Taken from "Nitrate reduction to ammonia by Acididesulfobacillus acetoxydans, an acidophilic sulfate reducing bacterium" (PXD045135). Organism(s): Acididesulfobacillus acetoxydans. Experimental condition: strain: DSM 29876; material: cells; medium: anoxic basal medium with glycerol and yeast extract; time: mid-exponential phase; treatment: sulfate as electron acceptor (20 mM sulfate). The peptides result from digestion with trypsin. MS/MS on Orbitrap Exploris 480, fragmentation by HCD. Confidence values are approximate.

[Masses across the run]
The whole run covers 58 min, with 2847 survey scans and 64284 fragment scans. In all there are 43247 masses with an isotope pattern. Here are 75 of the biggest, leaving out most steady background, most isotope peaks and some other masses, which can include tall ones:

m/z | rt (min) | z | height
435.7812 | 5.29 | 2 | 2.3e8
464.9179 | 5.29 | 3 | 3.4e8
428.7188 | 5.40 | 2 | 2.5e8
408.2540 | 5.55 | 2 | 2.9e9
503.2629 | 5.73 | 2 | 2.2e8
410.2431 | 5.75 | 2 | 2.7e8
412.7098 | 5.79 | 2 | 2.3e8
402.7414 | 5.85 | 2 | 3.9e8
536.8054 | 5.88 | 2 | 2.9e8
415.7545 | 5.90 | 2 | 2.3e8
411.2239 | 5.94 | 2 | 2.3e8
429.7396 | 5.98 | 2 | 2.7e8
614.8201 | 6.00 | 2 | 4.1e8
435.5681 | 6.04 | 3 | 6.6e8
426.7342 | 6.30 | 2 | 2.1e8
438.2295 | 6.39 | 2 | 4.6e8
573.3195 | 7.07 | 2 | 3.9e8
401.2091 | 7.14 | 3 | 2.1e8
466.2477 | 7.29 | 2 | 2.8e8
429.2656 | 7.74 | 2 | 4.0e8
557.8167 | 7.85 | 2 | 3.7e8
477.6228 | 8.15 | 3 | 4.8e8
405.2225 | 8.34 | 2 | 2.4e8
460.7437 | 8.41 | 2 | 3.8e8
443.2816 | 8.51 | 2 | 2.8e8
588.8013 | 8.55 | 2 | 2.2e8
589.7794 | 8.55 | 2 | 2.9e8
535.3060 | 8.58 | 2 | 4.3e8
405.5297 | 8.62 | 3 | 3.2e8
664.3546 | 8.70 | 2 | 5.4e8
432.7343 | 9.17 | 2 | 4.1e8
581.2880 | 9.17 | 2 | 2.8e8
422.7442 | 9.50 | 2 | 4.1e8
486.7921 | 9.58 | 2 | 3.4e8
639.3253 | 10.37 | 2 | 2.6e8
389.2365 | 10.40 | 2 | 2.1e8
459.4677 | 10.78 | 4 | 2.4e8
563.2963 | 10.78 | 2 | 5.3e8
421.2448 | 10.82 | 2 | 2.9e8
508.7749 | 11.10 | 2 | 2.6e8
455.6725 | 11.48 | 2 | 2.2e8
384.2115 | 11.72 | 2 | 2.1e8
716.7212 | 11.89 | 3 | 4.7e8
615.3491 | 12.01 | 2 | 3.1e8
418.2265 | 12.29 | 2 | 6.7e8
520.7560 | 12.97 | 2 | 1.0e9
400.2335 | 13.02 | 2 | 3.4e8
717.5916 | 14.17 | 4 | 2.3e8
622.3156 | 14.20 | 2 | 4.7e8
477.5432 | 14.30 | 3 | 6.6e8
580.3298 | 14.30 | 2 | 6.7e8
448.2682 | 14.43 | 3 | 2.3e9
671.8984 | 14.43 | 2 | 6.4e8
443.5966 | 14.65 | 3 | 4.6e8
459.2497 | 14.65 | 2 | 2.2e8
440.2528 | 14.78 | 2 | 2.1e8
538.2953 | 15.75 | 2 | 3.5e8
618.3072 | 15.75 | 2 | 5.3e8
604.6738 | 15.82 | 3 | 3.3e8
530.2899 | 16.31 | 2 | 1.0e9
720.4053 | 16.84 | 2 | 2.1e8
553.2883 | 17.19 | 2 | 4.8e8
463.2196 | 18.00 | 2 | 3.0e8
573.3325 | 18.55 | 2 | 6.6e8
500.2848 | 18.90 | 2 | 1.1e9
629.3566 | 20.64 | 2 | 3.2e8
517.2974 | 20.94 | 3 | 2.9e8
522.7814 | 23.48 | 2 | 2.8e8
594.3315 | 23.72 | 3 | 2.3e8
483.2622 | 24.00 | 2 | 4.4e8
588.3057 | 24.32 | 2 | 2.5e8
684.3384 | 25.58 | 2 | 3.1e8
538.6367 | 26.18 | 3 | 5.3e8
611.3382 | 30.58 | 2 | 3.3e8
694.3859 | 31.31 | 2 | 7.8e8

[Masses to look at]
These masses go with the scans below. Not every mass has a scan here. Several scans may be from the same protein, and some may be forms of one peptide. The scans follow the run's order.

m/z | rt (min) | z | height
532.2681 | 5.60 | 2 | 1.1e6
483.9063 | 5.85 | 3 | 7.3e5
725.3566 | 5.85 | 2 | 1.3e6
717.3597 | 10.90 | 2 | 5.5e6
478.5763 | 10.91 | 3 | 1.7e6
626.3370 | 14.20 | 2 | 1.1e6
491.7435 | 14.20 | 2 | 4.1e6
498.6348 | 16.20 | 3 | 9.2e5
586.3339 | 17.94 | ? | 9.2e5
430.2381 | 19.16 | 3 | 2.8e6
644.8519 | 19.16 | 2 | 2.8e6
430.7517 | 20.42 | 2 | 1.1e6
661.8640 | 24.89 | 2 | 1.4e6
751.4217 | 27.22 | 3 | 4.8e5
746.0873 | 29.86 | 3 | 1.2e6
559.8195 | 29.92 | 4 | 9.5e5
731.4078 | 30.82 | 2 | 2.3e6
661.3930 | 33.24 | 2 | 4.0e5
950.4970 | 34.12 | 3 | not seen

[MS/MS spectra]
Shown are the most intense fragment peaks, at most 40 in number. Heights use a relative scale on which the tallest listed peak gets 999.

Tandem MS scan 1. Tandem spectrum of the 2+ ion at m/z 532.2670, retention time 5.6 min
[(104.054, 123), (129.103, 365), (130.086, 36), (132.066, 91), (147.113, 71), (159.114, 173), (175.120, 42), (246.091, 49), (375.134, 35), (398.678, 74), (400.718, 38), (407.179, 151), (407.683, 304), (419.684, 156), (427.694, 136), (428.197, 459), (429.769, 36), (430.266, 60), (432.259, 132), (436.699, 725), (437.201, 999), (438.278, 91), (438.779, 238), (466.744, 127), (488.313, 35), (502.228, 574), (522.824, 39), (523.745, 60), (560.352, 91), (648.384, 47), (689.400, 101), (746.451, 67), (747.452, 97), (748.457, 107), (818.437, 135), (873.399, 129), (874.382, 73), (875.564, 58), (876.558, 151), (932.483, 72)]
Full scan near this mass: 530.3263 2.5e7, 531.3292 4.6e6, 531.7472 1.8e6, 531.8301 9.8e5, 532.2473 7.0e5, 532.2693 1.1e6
Annotated peaks: 175.120 y1+, 432.259 y4+, 560.352 y5+, 689.400 y6+, 818.437 y7+, 932.483 y8+, 466.744 y8++, 246.091 b2+, 375.134 b3+, 400.718 y7-H2O++, 436.699 b8-NH3++, 523.745 precursor-NH3++, 104.054 imm M
Ranked matches:
#1 MNEEKGLSR [0.99]

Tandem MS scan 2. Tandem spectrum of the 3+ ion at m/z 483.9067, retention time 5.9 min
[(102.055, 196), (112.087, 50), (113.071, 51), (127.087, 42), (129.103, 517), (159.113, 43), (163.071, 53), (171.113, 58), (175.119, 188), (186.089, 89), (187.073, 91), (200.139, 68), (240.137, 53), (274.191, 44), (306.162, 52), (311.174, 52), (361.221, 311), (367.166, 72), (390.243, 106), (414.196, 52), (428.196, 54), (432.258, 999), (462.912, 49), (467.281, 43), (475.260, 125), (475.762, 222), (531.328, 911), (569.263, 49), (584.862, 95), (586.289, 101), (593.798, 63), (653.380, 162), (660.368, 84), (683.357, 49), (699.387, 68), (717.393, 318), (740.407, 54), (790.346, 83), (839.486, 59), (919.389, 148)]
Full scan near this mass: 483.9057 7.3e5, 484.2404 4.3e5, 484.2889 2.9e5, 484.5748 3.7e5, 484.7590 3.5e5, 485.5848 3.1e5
Annotated peaks: 175.119 y1+, 274.191 y2+, 361.221 y3+, 432.258 y4+, 531.328 y5+, 660.368 y6+, 717.393 y7+, 200.139 b2+, 586.289 b5+, 367.166 b6++, 790.346 b7+, 919.389 b8+, 699.387 y7-H2O+, 311.174 b3-H2O+, 569.263 b5-NH3+, 171.113 int(VA), 187.073 int(GE), 102.055 imm E, 112.087 imm R-NH3
Ranked matches:
#1 AKEEQM(+15.99)GEVASVR [0.99]

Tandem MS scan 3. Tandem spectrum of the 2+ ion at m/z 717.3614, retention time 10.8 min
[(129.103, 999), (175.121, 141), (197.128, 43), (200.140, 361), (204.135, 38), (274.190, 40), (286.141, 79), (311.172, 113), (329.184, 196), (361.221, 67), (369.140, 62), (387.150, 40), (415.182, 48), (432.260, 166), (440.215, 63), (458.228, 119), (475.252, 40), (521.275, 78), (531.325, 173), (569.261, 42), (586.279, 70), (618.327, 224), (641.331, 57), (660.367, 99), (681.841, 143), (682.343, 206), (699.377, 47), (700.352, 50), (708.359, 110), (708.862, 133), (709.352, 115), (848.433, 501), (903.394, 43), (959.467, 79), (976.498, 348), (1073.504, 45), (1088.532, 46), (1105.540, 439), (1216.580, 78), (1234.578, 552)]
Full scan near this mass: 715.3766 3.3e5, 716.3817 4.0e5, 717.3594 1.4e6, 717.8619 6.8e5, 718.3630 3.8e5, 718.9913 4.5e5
Relative to scan 2, the neutral mass is about 15.99 Da lighter. The peaks in common include that scan's b2+, b5+, y1+, y2+, y3+, y4+, y5+ and y6+. Moved by the same mass: scan 2's b8+ to 903.394.
Annotated peaks: 175.121 y1+, 274.190 y2+, 361.221 y3+, 432.260 y4+, 531.325 y5+, 660.367 y6+, 848.433 y8+, 976.498 y9+, 1105.540 y10+, 1234.578 y11+, 681.841 y12++, 200.140 b2+, 329.184 b3+, 458.228 b4+, 586.279 b5+, 903.394 b8+, 1073.504 b10+, 699.377 y7-H2O+, 959.467 y9-NH3+, 1216.580 y11-H2O+, 311.172 b3-H2O+, 440.215 b4-H2O+, 569.261 b5-NH3+, 708.359 precursor-H2O++, 286.141 int(GEV), 682.343 y12++ iso1, 708.862 precursor-H2O++ iso1
Ranked matches:
#1 AKEEQMGEVASVR [0.99]

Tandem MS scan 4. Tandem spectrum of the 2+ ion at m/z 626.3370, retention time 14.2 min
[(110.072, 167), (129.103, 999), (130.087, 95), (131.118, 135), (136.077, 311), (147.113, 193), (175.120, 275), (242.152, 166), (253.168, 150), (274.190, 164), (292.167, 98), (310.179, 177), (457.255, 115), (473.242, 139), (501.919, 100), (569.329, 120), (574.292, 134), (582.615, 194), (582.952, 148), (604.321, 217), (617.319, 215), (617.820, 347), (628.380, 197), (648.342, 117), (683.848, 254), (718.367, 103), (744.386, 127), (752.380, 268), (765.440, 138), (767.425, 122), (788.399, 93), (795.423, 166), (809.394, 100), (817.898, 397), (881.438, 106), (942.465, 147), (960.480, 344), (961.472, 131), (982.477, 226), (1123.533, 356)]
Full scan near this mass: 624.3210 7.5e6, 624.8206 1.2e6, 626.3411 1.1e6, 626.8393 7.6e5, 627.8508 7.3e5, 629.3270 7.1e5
Annotated peaks: 175.120 y1+, 457.255 y4+, 604.321 y5+, 718.367 y6+, 881.438 y7+, 982.477 y8+, 648.342 b5+, 795.423 b6+, 253.168 b2-NH3+, 767.425 a6+, 617.820 precursor-NH3++, 136.077 imm Y
Ranked matches:
#1 IRTYNFPQGR [0.99]

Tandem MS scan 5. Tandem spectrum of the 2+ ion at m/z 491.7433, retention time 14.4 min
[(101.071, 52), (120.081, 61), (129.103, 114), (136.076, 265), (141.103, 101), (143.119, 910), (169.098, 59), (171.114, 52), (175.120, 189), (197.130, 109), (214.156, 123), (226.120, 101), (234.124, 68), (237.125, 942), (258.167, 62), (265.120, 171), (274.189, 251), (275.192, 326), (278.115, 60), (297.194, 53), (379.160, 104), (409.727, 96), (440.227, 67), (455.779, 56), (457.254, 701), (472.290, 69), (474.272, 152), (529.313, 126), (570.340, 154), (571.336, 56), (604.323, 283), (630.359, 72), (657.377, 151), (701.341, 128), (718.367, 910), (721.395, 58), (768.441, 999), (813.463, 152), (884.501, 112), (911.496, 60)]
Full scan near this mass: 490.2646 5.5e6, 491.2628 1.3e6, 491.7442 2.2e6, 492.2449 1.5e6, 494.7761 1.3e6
Compared with scan 4, the neutral mass is about 269.19 Da lighter. Shared peaks include scan 4's y1+, y4+, y5+ and y6+. Moved by the same mass: scan 4's b5+ to 379.160 (b3+ here).
Annotated peaks: 175.120 y1+, 457.254 y4+, 604.323 y5+, 718.367 y6+, 265.120 b2+, 379.160 b3+, 440.227 y4-NH3+, 701.341 y6-NH3+, 237.125 a2+, 226.120 int(PQ), 278.115 int(YN), 101.071 imm Q, 120.081 imm F, 136.076 imm Y
Ranked matches:
#1 TYNFPQGR [0.99]

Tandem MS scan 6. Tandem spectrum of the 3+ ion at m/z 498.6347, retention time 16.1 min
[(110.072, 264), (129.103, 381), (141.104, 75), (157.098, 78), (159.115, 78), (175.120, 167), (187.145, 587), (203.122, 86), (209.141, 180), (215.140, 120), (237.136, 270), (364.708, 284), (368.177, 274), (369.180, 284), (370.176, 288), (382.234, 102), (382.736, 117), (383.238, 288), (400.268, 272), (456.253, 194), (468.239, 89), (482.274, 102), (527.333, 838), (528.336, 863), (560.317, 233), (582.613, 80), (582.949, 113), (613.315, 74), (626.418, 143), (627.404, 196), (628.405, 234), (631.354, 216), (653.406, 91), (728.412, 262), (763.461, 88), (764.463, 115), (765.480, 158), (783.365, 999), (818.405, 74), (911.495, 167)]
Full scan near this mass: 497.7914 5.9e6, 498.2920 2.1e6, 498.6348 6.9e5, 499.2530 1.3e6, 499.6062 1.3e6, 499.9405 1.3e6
Annotated peaks: 175.120 y1+, 560.317 y5+, 631.354 y6+, 728.412 y7+, 364.708 y7++, 653.406 b7+, 159.115 a2+
Ranked matches:
#1 SVAKPLGLPAGQVTR [0.90]

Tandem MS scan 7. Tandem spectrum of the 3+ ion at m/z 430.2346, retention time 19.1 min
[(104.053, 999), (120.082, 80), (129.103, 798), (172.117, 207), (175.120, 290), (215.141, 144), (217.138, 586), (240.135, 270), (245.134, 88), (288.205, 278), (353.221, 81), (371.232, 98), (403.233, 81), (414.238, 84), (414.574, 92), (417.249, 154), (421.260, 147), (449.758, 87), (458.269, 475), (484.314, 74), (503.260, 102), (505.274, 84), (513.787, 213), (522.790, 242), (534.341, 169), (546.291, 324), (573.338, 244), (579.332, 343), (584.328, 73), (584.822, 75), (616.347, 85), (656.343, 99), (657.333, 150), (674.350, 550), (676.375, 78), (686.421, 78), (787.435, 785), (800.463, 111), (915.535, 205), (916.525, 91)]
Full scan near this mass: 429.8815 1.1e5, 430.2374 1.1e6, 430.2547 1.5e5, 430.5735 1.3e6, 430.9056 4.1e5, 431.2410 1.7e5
Annotated peaks: 175.120 y1+, 417.249 y3+, 546.291 y4+, 674.350 y5+, 787.435 y6+, 915.535 y7+, 458.269 y7++, 522.790 y8++, 579.332 y9++, 245.134 b2+, 656.343 y5-H2O+, 449.758 y7-NH3++, 513.787 y8-H2O++, 217.138 a2+, 353.221 int(LEK-H2O), 371.232 int(LEK), 484.314 int(LEKL), 104.053 imm M
Ranked matches:
#1 MLEKLQEIER [0.90]

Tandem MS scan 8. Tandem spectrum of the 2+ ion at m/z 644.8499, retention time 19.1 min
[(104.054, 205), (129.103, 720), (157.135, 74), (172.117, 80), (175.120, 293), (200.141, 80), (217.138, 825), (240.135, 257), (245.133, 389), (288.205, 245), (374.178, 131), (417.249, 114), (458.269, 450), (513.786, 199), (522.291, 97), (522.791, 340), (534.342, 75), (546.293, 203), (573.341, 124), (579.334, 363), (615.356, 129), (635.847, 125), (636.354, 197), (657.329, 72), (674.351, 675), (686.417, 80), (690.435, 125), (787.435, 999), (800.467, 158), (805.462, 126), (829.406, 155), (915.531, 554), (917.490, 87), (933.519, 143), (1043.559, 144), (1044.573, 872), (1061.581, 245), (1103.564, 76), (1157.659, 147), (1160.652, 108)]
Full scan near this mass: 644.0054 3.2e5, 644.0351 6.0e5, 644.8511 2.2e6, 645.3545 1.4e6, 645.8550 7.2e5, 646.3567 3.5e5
Same neutral mass as scan 7, at another charge and at about the same time. The peaks in common include that scan's y3+, y4+, y5+, y6+, y7+, y7++, y8++ and y9++.
Annotated peaks: 175.120 y1+, 417.249 y3+, 546.293 y4+, 674.351 y5+, 787.435 y6+, 915.531 y7+, 458.269 y7++, 1044.573 y8+, 522.791 y8++, 1157.659 y9+, 579.334 y9++, 245.133 b2+, 374.178 b3+, 615.356 b5+, 657.329 y5-NH3+, 513.786 y8-H2O++, 217.138 a2+, 635.847 precursor-H2O++, 104.054 imm M
Ranked matches:
#1 MLEKLQEIER [0.90]
Looks chimeric with: KVQQDGVIFVR (2+, m/z 644.88): 534.342 y4+, 690.435 y6+, 805.462 y7+, 933.519 y8+, 1061.581 y9+, 1160.652 y10+

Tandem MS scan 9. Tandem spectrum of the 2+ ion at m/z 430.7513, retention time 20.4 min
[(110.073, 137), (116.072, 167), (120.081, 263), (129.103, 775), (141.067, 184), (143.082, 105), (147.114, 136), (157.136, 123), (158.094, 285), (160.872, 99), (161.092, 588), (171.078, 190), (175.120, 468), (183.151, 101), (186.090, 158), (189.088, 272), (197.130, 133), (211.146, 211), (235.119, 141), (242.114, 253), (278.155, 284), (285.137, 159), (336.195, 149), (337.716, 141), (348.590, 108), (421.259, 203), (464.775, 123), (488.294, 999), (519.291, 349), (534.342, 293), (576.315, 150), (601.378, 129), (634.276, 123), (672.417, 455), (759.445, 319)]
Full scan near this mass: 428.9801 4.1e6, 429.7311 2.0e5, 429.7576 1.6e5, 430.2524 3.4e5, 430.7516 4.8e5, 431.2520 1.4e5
Annotated peaks: 147.114 y1+, 278.155 y2+, 488.294 y4+, 601.378 y5+, 672.417 y6+, 759.445 y7+, 189.088 b2+, 129.103 y1-H2O+, 171.078 b2-H2O+, 242.114 b3-H2O+, 161.092 a2+, 183.151 int(LP-CO), 211.146 int(LP)
Ranked matches:
#1 TSALPLMK [0.99]

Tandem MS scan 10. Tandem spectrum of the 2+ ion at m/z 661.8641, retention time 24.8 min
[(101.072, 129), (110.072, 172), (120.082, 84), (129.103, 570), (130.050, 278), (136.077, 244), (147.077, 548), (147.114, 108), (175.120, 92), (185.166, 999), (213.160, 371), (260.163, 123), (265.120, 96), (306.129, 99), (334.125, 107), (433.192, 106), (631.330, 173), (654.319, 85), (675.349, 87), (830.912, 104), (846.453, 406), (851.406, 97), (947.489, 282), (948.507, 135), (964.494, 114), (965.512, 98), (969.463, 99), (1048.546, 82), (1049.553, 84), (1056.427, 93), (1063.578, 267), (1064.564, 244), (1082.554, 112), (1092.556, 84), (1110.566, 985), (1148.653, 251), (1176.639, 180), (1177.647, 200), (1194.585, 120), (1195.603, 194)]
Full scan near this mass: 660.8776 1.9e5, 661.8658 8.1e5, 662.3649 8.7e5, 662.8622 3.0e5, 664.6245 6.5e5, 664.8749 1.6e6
Annotated peaks: 147.077 y1+, 260.163 y2+, 846.453 y7+, 947.489 y8+, 1110.566 y9+, 213.160 b2+, 1063.578 b9+, 1176.639 b10+, 130.050 y1-NH3+, 1092.556 y9-H2O+, 185.166 a2+, 1148.653 a10+, 265.120 int(YT), 101.072 imm Q, 120.082 imm F, 136.077 imm Y, 1177.647 b10+ iso1
Ranked matches:
#1 VIYTPRGEFIQ [0.99]

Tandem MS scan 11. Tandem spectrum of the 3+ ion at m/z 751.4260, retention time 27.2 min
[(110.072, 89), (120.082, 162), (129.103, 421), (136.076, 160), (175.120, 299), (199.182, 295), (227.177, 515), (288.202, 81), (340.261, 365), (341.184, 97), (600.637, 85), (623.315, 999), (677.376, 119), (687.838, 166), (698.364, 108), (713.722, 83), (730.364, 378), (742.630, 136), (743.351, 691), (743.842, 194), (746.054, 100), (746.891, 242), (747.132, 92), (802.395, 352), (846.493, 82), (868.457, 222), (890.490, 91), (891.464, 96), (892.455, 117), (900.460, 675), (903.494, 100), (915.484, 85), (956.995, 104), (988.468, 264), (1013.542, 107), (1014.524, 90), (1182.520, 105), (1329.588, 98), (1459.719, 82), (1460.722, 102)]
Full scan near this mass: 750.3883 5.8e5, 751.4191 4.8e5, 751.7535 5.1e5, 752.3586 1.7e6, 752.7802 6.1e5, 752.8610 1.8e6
Annotated peaks: 175.120 y1+, 288.202 y2+, 677.376 y5+, 890.490 y7+, 1459.719 y12+, 730.364 y12++, 900.460 y15++, 956.995 y16++, 1013.542 y17++, 713.722 y18+++, 227.177 b2+, 340.261 b3+, 698.364 y12-CH4SO++, 868.457 y15-CH4SO++, 891.464 y15-H2O++, 199.182 a2+, 341.184 int(PKD), 1460.722 y12+ iso1
Ranked matches:
#1 ILLLPKDPNDDKNVIM(+15.99)EIR [0.90]
Looks chimeric with: EETRWPGYYFR (2+, m/z 752.36): 802.395 y6+, 988.468 y7+, 1182.520 b9+, 1329.588 b10+

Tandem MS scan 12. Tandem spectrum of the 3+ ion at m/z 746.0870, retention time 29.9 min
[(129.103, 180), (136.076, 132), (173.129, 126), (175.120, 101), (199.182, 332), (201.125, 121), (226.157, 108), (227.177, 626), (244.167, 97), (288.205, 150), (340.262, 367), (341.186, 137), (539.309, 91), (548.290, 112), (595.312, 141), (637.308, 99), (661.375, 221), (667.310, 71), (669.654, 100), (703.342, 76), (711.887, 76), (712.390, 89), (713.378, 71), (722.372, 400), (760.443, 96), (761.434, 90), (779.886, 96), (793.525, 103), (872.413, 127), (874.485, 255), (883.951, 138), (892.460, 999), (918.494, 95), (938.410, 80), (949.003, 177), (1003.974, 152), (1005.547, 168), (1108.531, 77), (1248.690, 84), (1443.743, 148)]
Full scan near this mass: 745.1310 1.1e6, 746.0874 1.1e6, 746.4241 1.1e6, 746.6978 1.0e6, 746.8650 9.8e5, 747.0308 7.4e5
Compared with scan 11, this peptide measures about 16.02 Da lighter. The peaks in common include scan 11's b2+, b3+, y1+ and y2+. Moved by the same mass, divided by the ion's charge: scan 11's y5+ to 661.375, y7+ to 874.485, y12++ to 722.372, y15++ to 892.460, y16++ to 949.003.
Annotated peaks: 175.120 y1+, 288.205 y2+, 548.290 y4+, 661.375 y5+, 760.443 y6+, 874.485 y7+, 1443.743 y12+, 722.372 y12++, 779.886 y13++, 892.460 y15++, 949.003 y16++, 1005.547 y17++, 227.177 b2+, 340.262 b3+, 793.525 b7+, 883.951 y15-NH3++, 199.182 a2+, 226.157 int(PK), 341.186 int(PKD), 667.310 int(PKDPND)
Ranked matches:
#1 ILLLPKDPNDDKNVIMEIR [0.99]

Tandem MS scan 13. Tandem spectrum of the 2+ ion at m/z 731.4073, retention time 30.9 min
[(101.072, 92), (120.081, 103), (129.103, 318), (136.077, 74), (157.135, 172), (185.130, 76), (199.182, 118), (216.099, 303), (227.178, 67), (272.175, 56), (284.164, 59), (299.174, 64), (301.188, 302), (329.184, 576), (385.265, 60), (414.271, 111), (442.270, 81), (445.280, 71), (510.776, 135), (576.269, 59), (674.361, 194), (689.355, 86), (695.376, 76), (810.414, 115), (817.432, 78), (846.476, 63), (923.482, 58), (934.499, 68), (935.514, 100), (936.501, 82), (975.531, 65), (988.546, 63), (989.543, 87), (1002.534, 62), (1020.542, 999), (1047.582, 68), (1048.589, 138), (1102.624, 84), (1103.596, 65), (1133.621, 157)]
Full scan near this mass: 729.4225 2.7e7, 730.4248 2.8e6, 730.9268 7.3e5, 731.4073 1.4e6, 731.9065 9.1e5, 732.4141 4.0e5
Annotated peaks: 445.280 y4+, 695.376 y6+, 810.414 y7+, 923.482 y8+, 1020.542 y9+, 510.776 y9++, 1133.621 y10+, 216.099 b3+, 329.184 b4+, 442.270 b5+, 129.103 y1-H2O+, 1002.534 y9-H2O+, 301.188 a4+, 414.271 a5+, 157.135 int(AI-CO), 185.130 int(AI), 199.182 int(II-CO), 227.178 int(II), 299.174 int(IQG), 576.269 int(PLDSY), 689.355 int(PLDSYI), 101.072 imm Q, 136.077 imm Y
Ranked matches:
#1 SGAIIPLDSYIQGK [0.99]

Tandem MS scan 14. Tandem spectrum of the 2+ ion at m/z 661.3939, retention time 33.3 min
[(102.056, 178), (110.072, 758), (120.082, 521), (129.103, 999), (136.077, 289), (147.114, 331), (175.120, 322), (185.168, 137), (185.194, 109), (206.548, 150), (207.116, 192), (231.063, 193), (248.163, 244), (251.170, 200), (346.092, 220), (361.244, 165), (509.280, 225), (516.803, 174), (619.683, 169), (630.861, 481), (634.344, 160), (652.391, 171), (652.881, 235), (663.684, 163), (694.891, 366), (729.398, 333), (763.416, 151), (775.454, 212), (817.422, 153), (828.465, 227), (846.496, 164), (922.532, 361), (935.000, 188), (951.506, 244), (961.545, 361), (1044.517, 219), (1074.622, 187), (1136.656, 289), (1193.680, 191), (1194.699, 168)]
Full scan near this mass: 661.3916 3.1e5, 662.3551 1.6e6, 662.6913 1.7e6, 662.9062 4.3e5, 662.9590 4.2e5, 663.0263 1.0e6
Annotated peaks: 147.114 y1+, 248.163 y2+, 361.244 y3+, 775.454 y7+, 922.532 y8+, 1136.656 y10+, 1193.680 y11+, 634.344 b6+, 846.496 b8+, 961.545 b9+, 1074.622 b10+, 129.103 y1-H2O+, 652.391 precursor-H2O++, 652.881 precursor-NH3++, 120.082 imm F
Ranked matches:
#1 KGTLFSVLDLTK [0.99]

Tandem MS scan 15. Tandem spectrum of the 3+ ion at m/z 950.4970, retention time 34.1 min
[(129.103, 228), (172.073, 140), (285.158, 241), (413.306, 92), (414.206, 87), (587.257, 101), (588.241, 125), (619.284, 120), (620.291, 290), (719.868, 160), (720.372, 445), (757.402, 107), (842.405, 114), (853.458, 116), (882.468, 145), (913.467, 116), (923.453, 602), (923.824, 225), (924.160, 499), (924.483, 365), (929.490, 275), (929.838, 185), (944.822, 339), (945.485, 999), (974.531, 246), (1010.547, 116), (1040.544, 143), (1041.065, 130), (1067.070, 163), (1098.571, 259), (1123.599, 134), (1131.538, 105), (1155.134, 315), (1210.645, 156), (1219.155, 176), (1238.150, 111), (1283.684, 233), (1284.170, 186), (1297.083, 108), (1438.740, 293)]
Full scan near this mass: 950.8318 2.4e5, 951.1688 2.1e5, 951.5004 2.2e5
Annotated peaks: 1131.538 y9+, 1438.740 y12+, 719.868 y12++, 1040.544 y18++, 172.073 b2+, 285.158 b3+, 414.206 b4+, 944.822 precursor-NH3+++
Ranked matches:
#1 NGLEQLDASLEKLPPLKYQGEYSTR [0.90]

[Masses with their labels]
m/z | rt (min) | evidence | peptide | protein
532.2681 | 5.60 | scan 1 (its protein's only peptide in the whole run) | MNEEKGLSR | Cobalamin biosynthesis protein CbiG (A0A8S0Y3B3) (rests on one peptide)
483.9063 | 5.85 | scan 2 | AKEEQM(+15.99)GEVASVR | prfA
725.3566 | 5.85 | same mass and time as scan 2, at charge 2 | AKEEQM(+15.99)GEVASVR | prfA
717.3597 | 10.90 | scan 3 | AKEEQMGEVASVR | prfA
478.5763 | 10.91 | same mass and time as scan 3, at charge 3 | AKEEQMGEVASVR | prfA
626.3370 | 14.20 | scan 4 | IRTYNFPQGR | prfA
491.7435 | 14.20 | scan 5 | TYNFPQGR | prfA
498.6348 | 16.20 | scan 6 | SVAKPLGLPAGQVTR | Spore germination YpeB (A0A8S0WE16)
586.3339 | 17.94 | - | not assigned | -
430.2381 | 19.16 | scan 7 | MLEKLQEIER | prfA
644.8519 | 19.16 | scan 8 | MLEKLQEIER | prfA
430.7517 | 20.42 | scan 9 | TSALPLMK | Bacterial extracellular solute-binding protein (A0A8S0W5J7)
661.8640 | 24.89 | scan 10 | VIYTPRGEFIQ | Spore germination YpeB (A0A8S0WE16)
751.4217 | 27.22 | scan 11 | ILLLPKDPNDDKNVIM(+15.99)EIR | prfA
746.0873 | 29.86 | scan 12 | ILLLPKDPNDDKNVIMEIR | prfA
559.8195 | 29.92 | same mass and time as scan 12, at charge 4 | ILLLPKDPNDDKNVIMEIR | prfA
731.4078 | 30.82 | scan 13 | SGAIIPLDSYIQGK | Bacterial extracellular solute-binding protein (A0A8S0W5J7)
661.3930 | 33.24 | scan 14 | KGTLFSVLDLTK | mutS
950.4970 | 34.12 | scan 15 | NGLEQLDASLEKLPPLKYQGEYSTR | Spore germination YpeB (A0A8S0WE16)

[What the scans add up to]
- Scans 2, 3, 4, 5, 7, 8, 11 and 12: 5 peptides of Peptide chain release factor 1 (prfA, A0A8S0XAE8). These scans cover residues 1-10, 97-115, 280-292 and 305-314 of its 356 residues.
- Scans 6, 10 and 15: 3 peptides of Spore germination YpeB (DEACI_0389, A0A8S0WE16). These scans cover residues 199-238 and 449-459 of its 459 residues.
- Scans 9 and 13: 2 peptides of Bacterial extracellular solute-binding protein (DEACI_4041, A0A8S0W5J7). These scans cover residues 115-128 and 363-370 of its 438 residues.